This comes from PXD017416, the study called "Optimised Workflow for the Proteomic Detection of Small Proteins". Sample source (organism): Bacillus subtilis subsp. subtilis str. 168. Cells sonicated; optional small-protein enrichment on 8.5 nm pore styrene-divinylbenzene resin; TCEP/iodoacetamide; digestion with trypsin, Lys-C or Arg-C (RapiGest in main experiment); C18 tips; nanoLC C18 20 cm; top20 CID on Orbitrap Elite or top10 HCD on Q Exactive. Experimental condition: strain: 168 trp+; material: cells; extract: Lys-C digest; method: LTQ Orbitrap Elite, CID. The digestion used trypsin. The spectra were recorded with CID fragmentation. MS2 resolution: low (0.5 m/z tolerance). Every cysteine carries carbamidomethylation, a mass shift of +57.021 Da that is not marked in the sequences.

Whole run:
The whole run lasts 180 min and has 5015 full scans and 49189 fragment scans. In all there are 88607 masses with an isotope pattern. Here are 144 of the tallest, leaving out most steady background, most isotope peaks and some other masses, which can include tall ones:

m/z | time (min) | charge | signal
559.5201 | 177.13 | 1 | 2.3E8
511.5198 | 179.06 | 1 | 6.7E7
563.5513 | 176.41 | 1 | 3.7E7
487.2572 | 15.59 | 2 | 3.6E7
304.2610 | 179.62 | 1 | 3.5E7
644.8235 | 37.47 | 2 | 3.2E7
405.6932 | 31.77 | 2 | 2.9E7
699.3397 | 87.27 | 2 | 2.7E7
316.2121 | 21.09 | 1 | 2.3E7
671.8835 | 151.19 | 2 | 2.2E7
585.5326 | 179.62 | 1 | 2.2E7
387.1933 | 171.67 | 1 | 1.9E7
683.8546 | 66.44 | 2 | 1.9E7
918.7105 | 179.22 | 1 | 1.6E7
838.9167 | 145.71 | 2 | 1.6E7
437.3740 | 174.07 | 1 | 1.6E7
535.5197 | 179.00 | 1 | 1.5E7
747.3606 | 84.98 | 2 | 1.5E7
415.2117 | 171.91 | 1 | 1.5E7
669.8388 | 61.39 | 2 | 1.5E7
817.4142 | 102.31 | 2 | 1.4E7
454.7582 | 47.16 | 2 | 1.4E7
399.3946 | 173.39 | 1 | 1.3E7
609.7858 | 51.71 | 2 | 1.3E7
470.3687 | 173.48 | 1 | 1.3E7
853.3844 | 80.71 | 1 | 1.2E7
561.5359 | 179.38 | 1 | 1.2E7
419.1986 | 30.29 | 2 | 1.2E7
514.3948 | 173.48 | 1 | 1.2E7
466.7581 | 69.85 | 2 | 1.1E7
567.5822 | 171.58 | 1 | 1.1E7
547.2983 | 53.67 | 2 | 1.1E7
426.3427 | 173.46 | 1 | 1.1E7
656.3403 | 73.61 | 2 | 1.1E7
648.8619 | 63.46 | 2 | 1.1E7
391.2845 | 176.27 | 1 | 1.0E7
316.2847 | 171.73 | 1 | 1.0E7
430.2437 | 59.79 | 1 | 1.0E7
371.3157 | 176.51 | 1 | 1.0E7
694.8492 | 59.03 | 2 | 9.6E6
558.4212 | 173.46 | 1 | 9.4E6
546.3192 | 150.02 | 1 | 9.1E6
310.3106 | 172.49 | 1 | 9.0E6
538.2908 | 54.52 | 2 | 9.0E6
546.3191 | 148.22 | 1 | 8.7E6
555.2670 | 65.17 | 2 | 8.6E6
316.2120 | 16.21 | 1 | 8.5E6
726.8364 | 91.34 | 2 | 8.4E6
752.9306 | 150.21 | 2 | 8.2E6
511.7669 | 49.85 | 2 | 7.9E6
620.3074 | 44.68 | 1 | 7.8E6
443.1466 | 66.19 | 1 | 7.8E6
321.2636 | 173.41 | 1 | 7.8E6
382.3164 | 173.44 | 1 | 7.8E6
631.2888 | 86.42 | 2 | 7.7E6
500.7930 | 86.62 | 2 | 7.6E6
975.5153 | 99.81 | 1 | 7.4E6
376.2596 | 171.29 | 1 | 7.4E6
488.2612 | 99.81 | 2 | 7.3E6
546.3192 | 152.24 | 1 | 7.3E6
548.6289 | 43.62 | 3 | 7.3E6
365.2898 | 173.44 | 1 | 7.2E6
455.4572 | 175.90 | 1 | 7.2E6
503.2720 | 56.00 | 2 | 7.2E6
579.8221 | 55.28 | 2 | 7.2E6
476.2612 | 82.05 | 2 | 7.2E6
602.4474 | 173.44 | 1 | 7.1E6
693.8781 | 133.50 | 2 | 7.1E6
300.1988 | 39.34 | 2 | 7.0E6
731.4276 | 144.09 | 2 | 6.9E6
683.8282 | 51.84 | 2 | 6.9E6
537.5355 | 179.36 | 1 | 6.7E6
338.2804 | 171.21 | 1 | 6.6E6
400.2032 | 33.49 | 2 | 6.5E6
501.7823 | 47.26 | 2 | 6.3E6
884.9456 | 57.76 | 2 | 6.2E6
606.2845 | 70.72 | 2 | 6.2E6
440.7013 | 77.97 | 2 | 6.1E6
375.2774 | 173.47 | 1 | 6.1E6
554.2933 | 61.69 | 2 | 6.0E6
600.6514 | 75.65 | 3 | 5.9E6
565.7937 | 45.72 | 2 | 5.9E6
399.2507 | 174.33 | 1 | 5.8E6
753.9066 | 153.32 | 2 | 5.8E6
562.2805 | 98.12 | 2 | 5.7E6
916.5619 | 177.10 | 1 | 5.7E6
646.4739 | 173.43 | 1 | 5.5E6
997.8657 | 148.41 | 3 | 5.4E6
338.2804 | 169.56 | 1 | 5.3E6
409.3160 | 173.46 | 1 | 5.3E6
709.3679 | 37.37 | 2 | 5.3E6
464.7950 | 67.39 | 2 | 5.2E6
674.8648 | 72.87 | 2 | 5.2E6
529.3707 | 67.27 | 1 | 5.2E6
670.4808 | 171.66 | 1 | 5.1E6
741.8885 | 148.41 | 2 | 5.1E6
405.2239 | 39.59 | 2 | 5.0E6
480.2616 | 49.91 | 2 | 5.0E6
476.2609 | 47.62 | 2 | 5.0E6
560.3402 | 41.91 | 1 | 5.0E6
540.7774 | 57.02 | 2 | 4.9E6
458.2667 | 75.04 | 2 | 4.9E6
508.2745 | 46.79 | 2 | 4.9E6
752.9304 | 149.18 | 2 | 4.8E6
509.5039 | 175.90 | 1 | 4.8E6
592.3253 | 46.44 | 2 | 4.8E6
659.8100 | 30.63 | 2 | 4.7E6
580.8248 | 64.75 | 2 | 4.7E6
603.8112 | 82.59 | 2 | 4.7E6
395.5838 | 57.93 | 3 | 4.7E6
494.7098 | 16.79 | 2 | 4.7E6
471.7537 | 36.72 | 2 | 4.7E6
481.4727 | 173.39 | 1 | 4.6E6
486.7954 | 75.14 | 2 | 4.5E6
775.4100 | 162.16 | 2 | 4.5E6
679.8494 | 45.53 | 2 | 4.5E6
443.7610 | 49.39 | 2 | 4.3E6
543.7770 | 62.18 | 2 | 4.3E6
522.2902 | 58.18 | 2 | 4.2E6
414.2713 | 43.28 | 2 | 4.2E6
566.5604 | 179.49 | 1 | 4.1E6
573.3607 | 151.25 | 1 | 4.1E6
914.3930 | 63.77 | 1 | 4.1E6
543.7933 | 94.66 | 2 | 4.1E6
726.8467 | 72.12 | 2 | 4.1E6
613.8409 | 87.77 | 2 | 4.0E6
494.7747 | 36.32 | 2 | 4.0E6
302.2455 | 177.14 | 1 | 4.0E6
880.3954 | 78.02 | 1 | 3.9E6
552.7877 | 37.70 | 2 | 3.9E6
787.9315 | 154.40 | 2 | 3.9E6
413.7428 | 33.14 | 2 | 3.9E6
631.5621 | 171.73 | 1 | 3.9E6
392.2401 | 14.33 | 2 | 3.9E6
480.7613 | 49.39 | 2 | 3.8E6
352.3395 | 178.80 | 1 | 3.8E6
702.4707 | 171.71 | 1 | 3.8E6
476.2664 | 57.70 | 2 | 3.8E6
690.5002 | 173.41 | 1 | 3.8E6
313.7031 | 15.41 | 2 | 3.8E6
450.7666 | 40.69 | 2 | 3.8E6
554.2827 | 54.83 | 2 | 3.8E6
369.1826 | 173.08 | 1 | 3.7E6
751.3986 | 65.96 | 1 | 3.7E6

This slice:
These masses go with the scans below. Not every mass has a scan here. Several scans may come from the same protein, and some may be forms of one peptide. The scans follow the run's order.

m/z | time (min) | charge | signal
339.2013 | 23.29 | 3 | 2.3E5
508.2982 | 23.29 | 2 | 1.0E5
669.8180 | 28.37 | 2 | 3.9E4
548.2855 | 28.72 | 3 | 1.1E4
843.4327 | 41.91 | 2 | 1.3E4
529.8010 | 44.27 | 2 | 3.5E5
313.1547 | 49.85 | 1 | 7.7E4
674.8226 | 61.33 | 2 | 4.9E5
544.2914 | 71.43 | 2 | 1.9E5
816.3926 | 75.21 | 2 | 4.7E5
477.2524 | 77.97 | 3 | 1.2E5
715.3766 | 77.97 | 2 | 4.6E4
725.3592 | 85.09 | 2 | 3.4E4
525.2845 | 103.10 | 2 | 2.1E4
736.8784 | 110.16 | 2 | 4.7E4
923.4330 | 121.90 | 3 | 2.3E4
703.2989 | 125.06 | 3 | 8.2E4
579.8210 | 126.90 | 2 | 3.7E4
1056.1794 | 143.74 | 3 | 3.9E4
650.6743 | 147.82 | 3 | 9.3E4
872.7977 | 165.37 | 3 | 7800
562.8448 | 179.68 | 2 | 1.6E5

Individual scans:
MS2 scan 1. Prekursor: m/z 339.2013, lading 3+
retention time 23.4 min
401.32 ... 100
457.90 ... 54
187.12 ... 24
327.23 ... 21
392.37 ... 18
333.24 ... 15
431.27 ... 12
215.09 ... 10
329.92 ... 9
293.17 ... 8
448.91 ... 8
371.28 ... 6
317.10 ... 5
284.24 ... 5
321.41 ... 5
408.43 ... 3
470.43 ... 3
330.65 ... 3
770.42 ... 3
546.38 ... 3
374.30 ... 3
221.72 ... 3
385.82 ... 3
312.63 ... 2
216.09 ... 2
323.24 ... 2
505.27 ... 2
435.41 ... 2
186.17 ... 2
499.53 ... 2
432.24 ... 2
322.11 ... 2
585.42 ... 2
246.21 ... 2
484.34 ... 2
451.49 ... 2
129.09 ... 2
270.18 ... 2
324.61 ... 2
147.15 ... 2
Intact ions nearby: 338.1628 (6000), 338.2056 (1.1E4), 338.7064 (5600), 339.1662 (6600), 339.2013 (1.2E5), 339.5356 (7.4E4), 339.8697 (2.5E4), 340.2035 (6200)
Explained peaks:
317.10 y3
374.30 y4
431.27 y5
546.38 y6
323.24 y7^2
401.32 y8^2
457.90 y9^2
215.09 b2
371.28 b3
186.17 b3^2
470.43 b4
585.42 b5
293.17 b5^2
770.42 b8
385.82 b8^2
435.41 b9^2
392.37 y8-H2O^2
448.91 y9-H2O^2
284.24 b5-H2O^2
187.12 a2
333.24 p-H2O^3
432.24 y5 13C
Possible peptides:
1. TLRVDGGAVK (99%)
Protein: Glycerol kinase (glpK, P18157)

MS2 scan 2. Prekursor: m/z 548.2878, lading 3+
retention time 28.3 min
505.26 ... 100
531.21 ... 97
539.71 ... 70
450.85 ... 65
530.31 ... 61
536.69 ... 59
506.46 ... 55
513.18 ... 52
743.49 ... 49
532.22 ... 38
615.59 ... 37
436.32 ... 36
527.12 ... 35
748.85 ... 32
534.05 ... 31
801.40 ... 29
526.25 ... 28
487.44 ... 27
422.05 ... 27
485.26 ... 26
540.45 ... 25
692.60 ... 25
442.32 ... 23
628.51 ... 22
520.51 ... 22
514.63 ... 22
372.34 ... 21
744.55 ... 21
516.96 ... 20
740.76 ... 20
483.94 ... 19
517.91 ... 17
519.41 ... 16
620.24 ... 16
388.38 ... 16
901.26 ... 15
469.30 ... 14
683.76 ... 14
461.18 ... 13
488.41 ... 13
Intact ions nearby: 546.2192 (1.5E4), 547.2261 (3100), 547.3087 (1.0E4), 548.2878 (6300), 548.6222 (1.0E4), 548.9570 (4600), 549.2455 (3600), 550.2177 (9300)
Explained peaks:
388.38 y3
487.44 y4
743.49 y6
372.34 y6^2
422.05 y7^2
536.69 y9^2
615.59 y11^2
485.26 b4
801.40 b7
450.85 b8^2
628.51 b11^2
692.60 b12^2
748.85 b13^2
744.55 y6 13C
Possible peptides:
1. RQEASDNVQQVQIK (99%)
Protein: Cyclic-di-AMP phosphodiesterase PgpH (pgpH, P46344)

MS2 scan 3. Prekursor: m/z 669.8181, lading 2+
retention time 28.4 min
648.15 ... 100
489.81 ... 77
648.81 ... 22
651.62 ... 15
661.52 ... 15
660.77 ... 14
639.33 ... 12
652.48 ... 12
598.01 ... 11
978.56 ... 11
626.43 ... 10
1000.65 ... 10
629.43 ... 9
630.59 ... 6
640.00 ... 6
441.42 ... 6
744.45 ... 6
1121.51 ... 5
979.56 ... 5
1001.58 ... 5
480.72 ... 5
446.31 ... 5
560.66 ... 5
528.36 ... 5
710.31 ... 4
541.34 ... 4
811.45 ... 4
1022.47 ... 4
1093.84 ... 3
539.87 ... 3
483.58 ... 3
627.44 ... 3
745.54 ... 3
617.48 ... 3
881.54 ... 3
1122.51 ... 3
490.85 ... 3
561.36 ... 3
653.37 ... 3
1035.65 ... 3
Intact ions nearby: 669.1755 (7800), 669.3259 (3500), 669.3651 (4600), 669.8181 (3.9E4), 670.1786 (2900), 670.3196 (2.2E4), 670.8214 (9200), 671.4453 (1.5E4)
Explained peaks:
528.36 y5
629.43 y6
744.45 y7
881.54 y8
441.42 y8^2
978.56 y9
489.81 y9^2
598.01 y11^2
710.31 b6
811.45 b7
1022.47 b9
1121.51 b10
660.77 p-H2O^2
745.54 y7 13C
979.56 y9 13C
1122.51 b10 13C
Possible peptides:
1. (carb)-TTDPHDTPNVAK (85%)
Protein: Cell division protein FtsX (ftsX, O34876)

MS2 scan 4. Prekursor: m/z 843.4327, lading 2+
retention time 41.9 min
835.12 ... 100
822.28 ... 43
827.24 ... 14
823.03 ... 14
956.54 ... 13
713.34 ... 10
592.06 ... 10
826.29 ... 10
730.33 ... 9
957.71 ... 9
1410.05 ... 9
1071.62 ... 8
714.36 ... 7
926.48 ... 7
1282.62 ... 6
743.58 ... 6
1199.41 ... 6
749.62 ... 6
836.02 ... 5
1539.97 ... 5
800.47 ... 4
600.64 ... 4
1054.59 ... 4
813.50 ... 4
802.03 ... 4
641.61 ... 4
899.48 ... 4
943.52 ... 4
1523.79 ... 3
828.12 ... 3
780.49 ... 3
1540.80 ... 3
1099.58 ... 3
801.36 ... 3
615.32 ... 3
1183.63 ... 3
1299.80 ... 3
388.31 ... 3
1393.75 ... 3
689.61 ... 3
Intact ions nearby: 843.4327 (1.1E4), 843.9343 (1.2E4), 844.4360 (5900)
Explained peaks:
388.31 y3
743.58 y6
956.54 y8
1071.62 y9
730.33 b6
943.52 b8
1199.41 b10
1539.97 b13
713.34 b6-NH3
826.29 b7-H2O
827.24 b7-NH3
926.48 b8-NH3
828.12 b7-NH3 13C
957.71 y8 13C
1540.80 b13 13C
Possible peptides:
1. (carb)-RQEASDNVQQVQIK (50%)
Protein: Cyclic-di-AMP phosphodiesterase PgpH (pgpH, P46344), if the peptide is right

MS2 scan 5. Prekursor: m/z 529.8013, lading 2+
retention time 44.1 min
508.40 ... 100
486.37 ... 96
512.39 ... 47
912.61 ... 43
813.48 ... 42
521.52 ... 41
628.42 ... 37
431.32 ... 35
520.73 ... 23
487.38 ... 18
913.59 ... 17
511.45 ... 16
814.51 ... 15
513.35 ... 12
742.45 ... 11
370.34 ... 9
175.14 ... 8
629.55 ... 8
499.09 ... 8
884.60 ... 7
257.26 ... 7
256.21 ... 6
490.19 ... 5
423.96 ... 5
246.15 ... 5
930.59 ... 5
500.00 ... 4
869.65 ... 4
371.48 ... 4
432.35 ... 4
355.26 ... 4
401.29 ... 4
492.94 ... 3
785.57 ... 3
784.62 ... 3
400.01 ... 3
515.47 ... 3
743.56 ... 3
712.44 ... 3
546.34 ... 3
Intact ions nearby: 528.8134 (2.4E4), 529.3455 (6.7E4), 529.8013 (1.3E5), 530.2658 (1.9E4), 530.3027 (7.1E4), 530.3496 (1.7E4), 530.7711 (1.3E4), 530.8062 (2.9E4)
Relative to scan 1, the neutral mass is about 43.01 Da heavier. Recurring here: that scan's y5, y6 and y8^2. Moved by the same mass: scan 1's b4 to 513.35, b5 to 628.42, b8 to 813.48.
Explained peaks:
246.15 y2
431.32 y5
546.34 y6
401.29 y8^2
513.35 b4
628.42 b5
742.45 b7
813.48 b8
912.61 b9
785.57 a8
884.60 a9
520.73 p-H2O^2
432.35 y5 13C
629.55 b5 13C
743.56 b7 13C
814.51 b8 13C
913.59 b9 13C
Possible peptides:
1. (carb)-TLRVDGGAVK (80%)
Protein: Glycerol kinase (glpK, P18157), if the peptide is right

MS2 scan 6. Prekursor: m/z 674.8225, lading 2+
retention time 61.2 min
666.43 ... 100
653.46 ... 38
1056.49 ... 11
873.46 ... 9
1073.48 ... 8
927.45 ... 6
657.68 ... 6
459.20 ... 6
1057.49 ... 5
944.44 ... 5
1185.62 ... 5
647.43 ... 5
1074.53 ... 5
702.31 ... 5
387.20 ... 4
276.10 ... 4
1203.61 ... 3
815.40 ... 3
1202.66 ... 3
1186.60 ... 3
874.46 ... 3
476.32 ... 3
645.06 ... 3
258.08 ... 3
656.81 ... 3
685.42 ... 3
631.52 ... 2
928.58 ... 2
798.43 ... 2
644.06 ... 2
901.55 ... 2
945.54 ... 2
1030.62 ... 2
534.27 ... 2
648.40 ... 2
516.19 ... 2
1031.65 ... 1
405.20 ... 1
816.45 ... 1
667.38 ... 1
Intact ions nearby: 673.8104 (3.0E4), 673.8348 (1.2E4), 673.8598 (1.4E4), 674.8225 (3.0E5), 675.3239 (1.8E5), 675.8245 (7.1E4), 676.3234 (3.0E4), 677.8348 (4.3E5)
Explained peaks:
276.10 y2
405.20 y3
534.27 y4
647.43 y5
873.46 y7
476.32 b3
702.31 b5
815.40 b6
944.44 b7
1073.48 b8
1202.66 b9
258.08 y2-H2O
387.20 y3-H2O
459.20 b3-NH3
685.42 b5-NH3
927.45 b7-NH3
1056.49 b8-NH3
1185.62 b9-NH3
648.40 y5 13C
816.45 b6 13C
874.46 y7 13C
928.58 b7-NH3 13C
945.54 b7 13C
1057.49 b8-NH3 13C
1074.53 b8 13C
1186.60 b9-NH3 13C
Possible peptides:
1. (carb)-RFEPELEEEK (85%)
Protein: Glycerol kinase (glpK, P18157)

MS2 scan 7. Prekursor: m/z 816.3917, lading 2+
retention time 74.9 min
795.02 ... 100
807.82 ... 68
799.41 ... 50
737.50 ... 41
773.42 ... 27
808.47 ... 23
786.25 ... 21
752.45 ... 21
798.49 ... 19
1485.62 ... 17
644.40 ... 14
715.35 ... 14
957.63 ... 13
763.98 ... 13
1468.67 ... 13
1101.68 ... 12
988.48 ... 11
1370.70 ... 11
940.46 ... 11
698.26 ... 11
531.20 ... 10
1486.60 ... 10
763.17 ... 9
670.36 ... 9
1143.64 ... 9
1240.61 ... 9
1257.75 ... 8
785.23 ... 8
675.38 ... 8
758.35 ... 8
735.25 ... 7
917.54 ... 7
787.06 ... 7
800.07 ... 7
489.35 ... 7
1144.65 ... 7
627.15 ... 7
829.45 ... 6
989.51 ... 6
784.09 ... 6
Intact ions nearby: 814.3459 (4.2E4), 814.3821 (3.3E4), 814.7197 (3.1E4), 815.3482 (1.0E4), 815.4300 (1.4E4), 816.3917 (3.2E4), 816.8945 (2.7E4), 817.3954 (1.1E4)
Explained peaks:
489.35 y4
675.38 y5
917.54 y7
988.48 y8
1101.68 y9
737.50 y12^2
531.20 b4
644.40 b5
715.35 b6
829.45 b7
957.63 b8
1143.64 b9
1257.75 b10
1370.70 b11
1485.62 b12
627.15 b5-NH3
698.26 b6-NH3
940.46 b8-NH3
1240.61 b10-NH3
1468.67 b12-NH3
807.82 p-H2O^2
989.51 y8 13C
1144.65 b9 13C
1486.60 b12 13C
Possible peptides:
1. (carb)-DRSEIANQWNLDK (80%)
Protein: Glycerol kinase (glpK, P18157), if the peptide is right

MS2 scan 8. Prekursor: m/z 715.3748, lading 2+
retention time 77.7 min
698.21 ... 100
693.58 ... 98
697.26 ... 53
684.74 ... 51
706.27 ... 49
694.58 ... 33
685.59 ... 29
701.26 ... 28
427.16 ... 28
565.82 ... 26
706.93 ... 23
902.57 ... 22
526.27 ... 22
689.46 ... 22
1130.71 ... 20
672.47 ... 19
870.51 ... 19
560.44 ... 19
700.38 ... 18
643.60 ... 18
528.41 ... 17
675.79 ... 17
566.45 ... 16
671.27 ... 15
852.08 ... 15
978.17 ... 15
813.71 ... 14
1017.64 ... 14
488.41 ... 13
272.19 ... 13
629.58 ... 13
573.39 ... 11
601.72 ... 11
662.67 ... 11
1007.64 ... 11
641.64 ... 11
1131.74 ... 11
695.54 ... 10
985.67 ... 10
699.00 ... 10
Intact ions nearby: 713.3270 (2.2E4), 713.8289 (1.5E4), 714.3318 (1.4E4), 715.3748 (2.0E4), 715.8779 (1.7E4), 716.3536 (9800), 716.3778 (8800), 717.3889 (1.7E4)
Explained peaks:
560.44 y5
689.46 y6
902.57 y8
1017.64 y9
1130.71 y10
565.82 y10^2
528.41 b4
870.51 b7
672.47 y6-NH3
272.19 a2
706.27 p-H2O^2
1131.74 y10 13C
Possible peptides:
1. WILDNVEGAREK (90%)
Protein: Glycerol kinase (glpK, P18157)

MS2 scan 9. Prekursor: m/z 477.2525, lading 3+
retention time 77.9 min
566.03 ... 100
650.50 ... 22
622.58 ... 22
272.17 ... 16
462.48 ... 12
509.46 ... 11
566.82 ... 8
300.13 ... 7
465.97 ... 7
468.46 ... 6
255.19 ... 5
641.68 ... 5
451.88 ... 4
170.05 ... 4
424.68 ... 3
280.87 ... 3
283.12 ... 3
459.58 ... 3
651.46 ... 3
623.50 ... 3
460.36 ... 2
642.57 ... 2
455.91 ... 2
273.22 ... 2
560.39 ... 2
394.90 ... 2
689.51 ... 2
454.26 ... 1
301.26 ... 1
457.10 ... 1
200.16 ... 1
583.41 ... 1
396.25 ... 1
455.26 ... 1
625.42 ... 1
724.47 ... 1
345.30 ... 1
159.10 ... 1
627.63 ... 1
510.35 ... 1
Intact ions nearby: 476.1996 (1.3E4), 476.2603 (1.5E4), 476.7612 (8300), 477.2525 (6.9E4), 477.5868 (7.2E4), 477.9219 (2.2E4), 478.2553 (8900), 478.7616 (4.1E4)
Explained peaks:
560.39 y5
280.87 y5^2
451.88 y8^2
509.46 y9^2
566.03 y10^2
622.58 y11^2
300.13 b2
272.17 a2
Possible peptides:
1. WILDNVEGAREK (99%)
Protein: Glycerol kinase (glpK, P18157)

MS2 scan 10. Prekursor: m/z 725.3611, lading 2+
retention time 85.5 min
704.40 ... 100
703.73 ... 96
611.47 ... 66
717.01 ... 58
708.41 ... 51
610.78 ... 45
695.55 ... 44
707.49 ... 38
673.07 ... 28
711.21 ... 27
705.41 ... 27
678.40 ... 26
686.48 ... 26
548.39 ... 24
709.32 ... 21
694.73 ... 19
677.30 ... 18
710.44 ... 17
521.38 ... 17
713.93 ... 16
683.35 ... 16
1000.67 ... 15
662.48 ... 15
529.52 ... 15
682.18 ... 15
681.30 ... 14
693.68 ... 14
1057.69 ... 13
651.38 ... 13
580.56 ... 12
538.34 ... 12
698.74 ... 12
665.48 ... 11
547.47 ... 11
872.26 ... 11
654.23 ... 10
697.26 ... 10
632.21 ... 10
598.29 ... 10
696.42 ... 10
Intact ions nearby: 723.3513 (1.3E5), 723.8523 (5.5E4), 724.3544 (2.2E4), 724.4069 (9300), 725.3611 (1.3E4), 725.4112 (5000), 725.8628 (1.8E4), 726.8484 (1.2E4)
Explained peaks:
548.39 y4
677.30 y5
1000.67 y8
1057.69 y9
610.78 y10^2
547.47 b5
Possible peptides:
1. (carb)-ADYGPLIERMNK (70%)
Protein: L-threonine dehydratase biosynthetic IlvA (ilvA, P37946), if the peptide is right

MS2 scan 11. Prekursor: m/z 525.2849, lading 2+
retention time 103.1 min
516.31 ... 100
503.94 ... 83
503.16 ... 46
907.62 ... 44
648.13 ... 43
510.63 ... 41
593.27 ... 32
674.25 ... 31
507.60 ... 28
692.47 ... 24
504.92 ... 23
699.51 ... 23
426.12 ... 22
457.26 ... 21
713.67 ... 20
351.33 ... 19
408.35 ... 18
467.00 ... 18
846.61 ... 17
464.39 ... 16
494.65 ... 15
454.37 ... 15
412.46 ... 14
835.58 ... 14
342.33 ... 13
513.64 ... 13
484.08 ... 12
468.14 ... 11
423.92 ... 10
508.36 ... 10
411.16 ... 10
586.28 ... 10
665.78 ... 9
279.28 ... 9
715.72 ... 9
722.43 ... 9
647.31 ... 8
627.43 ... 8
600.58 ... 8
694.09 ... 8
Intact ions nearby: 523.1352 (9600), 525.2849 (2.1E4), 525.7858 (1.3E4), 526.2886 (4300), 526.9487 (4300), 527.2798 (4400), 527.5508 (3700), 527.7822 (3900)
Explained peaks:
351.33 y3
464.39 y4
593.27 y5
692.47 y6
907.62 y8
454.37 y8^2
457.26 b4
586.28 b5
699.51 b6
846.61 b7
516.31 p-H2O^2
Possible peptides:
1. (carb)-VSQVELFGK (85%)
Protein: L-threonine dehydratase biosynthetic IlvA (ilvA, P37946)

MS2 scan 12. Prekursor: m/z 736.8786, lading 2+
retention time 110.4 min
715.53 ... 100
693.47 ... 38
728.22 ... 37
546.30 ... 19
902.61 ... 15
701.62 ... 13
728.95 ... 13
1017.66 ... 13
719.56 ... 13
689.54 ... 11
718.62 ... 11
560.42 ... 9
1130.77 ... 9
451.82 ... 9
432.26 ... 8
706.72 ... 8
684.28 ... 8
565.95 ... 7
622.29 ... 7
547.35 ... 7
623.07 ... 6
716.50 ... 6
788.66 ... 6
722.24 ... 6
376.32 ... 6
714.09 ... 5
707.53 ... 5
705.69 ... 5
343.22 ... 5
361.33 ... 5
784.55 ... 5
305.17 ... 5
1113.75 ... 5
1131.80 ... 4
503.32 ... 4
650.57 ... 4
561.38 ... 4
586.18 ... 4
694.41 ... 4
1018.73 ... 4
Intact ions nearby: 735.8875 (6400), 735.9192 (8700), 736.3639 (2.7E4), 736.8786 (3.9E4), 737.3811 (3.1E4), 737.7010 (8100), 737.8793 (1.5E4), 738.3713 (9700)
Relative to scan 9, the neutral mass is about 43.01 Da heavier. Shared peaks include scan 9's y5, y8^2 and y10^2. Shifted by that mass: that scan's b2 to 343.22.
Explained peaks:
432.26 y3
503.32 y4
560.42 y5
689.54 y6
788.66 y7
902.61 y8
451.82 y8^2
1017.66 y9
1130.77 y10
565.95 y10^2
343.22 b2
784.55 b6
1113.75 y10-NH3
728.22 p-H2O^2
561.38 y5 13C
1018.73 y9 13C
1131.80 y10 13C
Possible peptides:
1. (carb)-WILDNVEGAREK (90%)
Protein: Glycerol kinase (glpK, P18157)

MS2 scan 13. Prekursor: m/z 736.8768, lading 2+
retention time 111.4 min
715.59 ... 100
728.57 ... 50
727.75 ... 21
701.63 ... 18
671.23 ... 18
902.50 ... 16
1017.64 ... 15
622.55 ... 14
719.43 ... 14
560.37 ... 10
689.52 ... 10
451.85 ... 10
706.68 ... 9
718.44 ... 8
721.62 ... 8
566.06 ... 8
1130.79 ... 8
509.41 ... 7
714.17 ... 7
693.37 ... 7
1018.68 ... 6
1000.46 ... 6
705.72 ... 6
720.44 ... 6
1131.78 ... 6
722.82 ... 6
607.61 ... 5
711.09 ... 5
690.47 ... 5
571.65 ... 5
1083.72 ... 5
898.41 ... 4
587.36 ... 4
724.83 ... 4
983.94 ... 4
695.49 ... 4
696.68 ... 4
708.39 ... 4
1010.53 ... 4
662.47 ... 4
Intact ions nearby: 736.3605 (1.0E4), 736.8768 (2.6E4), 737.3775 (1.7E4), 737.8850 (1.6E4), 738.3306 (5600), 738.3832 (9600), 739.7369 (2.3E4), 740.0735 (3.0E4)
The same precursor as scan 12. Recurring here: scan 12's y5, y6, y8, y8^2, y9, y10 and y10^2.
Explained peaks:
560.37 y5
689.52 y6
902.50 y8
451.85 y8^2
1017.64 y9
509.41 y9^2
1130.79 y10
566.06 y10^2
622.55 y11^2
727.75 p-H2O^2
690.47 y6 13C
1018.68 y9 13C
1131.78 y10 13C
Possible peptides:
1. (carb)-WILDNVEGAREK (90%)
Protein: Glycerol kinase (glpK, P18157)

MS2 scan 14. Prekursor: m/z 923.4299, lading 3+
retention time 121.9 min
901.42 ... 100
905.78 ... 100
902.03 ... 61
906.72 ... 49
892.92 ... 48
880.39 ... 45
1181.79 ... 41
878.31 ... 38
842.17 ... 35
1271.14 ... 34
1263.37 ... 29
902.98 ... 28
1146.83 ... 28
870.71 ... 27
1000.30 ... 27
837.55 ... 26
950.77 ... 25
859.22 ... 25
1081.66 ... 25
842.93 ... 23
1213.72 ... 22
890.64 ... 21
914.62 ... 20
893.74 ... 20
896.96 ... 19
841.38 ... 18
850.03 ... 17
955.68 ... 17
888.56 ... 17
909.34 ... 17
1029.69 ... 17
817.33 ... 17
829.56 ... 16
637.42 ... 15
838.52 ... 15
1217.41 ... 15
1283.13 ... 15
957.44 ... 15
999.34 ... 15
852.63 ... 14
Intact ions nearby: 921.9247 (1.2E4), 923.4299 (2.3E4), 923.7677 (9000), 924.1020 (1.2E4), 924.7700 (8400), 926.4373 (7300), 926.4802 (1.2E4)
Explained peaks:
957.44 y8
637.42 b7
870.71 b18^2
905.78 b19^2
1217.41 b24^2
896.96 b19-H2O^2
880.39 b10 or y16^2
Possible peptides:
1. NIPIAGAAGDQQSALFGQACFEEGMGK selected as M+1 (20%)
2. NIPIAGAAGDQ(deam)QSALFGQACFEEGMGK (10%)
3. NIPIAGAAGDQQ(deam)SALFGQACFEEGMGK (10%)
4. N(deam)IPIAGAAGDQQSALFGQACFEEGMGK (5%)
Protein: Glycerol kinase (glpK, P18157), if the peptide is right

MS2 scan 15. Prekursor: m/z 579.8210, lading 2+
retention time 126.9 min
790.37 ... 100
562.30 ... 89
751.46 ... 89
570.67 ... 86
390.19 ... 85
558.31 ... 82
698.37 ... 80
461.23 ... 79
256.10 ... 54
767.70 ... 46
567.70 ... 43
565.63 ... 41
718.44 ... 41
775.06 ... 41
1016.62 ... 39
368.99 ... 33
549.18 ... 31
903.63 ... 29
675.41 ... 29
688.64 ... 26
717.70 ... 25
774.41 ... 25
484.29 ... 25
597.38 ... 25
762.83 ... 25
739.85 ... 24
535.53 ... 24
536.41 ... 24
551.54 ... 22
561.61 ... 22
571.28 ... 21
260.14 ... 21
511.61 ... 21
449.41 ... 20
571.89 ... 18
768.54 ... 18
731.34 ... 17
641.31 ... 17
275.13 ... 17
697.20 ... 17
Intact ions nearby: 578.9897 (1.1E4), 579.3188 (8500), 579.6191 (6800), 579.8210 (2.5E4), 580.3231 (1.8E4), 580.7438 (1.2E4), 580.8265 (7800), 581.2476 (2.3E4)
Explained peaks:
275.13 y2
390.19 y3
461.23 y4
562.30 y5
675.41 y6
790.37 y7
903.63 y8
1016.62 y9
256.10 b2
484.29 b4
597.38 b5
698.37 b6
751.46 b7-H2O
570.67 p-H2O^2
Possible peptides:
1. (carb)-VLIDLTADQK (80%)
Protein: Cell division protein FtsX (ftsX, O34876), if the peptide is right

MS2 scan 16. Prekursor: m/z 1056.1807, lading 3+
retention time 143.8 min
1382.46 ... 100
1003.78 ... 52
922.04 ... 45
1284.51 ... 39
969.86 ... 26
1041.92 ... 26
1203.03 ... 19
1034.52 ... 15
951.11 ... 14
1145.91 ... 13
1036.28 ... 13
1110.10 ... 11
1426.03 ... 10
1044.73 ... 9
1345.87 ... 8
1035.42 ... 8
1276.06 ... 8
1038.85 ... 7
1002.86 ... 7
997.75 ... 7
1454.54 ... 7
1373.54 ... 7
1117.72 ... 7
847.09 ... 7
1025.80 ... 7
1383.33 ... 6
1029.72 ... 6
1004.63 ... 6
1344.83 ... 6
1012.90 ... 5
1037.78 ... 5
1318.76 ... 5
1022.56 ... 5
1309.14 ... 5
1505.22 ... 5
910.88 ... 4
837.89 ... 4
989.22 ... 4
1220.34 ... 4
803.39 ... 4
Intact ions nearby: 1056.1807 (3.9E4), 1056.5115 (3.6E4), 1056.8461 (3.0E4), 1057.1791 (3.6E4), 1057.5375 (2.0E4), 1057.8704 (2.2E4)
Explained peaks:
847.09 y14^2
910.88 y15^2
1110.10 y18^2
1145.91 y19^2
1203.03 y20^2
1284.51 y21^2
1382.46 y23^2
922.04 y23^3
1426.03 y24^2
951.11 y24^3
1454.54 y25^2
969.86 y25^3
1044.73 y17-H2O^2
1003.78 y26^3 or y16^2
Possible peptides:
1. (carb)-DTGSPVYNAIVWQSRQTSGICEELREK (70%)
Protein: Glycerol kinase (glpK, P18157), if the peptide is right

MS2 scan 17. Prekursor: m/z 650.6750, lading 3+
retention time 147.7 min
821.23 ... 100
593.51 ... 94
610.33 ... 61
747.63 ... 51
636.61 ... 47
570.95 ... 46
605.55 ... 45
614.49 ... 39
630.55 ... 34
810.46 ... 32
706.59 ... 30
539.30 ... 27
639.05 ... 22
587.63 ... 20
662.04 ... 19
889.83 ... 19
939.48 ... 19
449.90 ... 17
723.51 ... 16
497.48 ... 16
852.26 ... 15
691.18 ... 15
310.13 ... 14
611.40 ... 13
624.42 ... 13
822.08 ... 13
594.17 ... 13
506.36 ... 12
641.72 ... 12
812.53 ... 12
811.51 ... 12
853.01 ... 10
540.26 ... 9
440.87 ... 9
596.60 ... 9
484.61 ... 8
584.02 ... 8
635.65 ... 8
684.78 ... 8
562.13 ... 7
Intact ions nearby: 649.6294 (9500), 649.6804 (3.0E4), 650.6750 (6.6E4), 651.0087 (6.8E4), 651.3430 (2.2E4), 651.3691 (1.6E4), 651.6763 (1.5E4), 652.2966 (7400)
Explained peaks:
539.30 y4
610.33 y5
723.51 y6
810.46 y7
939.48 y8
691.18 y12^2
747.63 y13^2
821.23 y14^2
889.83 y15^2
593.51 y15^3
310.13 b2
449.90 b7^2
506.36 b8^2
570.95 b9^2
614.49 b10^2
706.59 b12^2
852.26 b14^2
497.48 b8-H2O^2
605.55 b10-H2O^2
662.04 b11-H2O^2
540.26 y4 13C
611.40 y5 13C
811.51 y7 13C
Possible peptides:
1. (carb)-EHFIRATLESLAYQTK (80%)
Protein: Glycerol kinase (glpK, P18157), if the peptide is right

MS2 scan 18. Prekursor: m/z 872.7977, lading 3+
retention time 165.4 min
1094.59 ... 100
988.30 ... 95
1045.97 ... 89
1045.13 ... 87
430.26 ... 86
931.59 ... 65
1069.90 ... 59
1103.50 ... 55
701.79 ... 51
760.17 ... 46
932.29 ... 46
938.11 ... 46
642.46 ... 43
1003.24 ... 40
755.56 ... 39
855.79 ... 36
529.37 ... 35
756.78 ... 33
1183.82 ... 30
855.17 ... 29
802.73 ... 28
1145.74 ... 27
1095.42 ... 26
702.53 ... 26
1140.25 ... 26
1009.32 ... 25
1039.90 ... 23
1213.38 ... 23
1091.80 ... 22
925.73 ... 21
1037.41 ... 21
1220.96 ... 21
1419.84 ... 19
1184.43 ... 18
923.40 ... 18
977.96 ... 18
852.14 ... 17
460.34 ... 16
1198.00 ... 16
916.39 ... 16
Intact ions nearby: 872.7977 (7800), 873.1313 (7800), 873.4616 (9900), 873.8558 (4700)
Explained peaks: no ion series assigned
Possible peptides: no reliable match

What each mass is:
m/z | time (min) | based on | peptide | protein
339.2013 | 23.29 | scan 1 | TLRVDGGAVK | glpK
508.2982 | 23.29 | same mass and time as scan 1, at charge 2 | TLRVDGGAVK | glpK
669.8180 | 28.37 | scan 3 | (carb)-TTDPHDTPNVAK | ftsX
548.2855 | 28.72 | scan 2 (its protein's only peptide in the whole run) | RQEASDNVQQVQIK | pgpH (rests on one peptide)
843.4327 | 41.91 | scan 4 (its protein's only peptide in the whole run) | (carb)-RQEASDNVQQVQIK (uncertain) | pgpH, if the peptide is right (rests on one peptide)
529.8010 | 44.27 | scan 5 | (carb)-TLRVDGGAVK (uncertain) | glpK, if the peptide is right
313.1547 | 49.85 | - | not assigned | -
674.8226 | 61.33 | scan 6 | (carb)-RFEPELEEEK | glpK
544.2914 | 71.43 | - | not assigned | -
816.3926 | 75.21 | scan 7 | (carb)-DRSEIANQWNLDK (uncertain) | glpK, if the peptide is right
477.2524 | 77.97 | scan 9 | WILDNVEGAREK | glpK
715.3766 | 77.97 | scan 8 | WILDNVEGAREK | glpK
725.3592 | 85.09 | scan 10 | (carb)-ADYGPLIERMNK (uncertain) | ilvA, if the peptide is right
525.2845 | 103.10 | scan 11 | (carb)-VSQVELFGK | ilvA
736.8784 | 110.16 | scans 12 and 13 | (carb)-WILDNVEGAREK | glpK
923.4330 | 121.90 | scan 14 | NIPIAGAAGDQQSALFGQACFEEGMGK selected as M+1 (only a guess) | glpK, if the peptide is right
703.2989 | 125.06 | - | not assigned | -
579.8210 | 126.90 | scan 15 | (carb)-VLIDLTADQK (uncertain) | ftsX, if the peptide is right
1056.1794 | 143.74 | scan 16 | (carb)-DTGSPVYNAIVWQSRQTSGICEELREK (uncertain) | glpK, if the peptide is right
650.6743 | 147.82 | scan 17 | (carb)-EHFIRATLESLAYQTK (uncertain) | glpK, if the peptide is right
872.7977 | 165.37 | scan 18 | not assigned | -
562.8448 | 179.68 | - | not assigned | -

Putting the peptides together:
- Scans 1, 6, 8, 9, 12 and 13: 3 peptides of Glycerol kinase (glpK, P18157). These scans cover residues 142-153, 404-413 and 468-477 of its 496 residues. Scans 5, 7, 14, 16 and 17 may belong here too.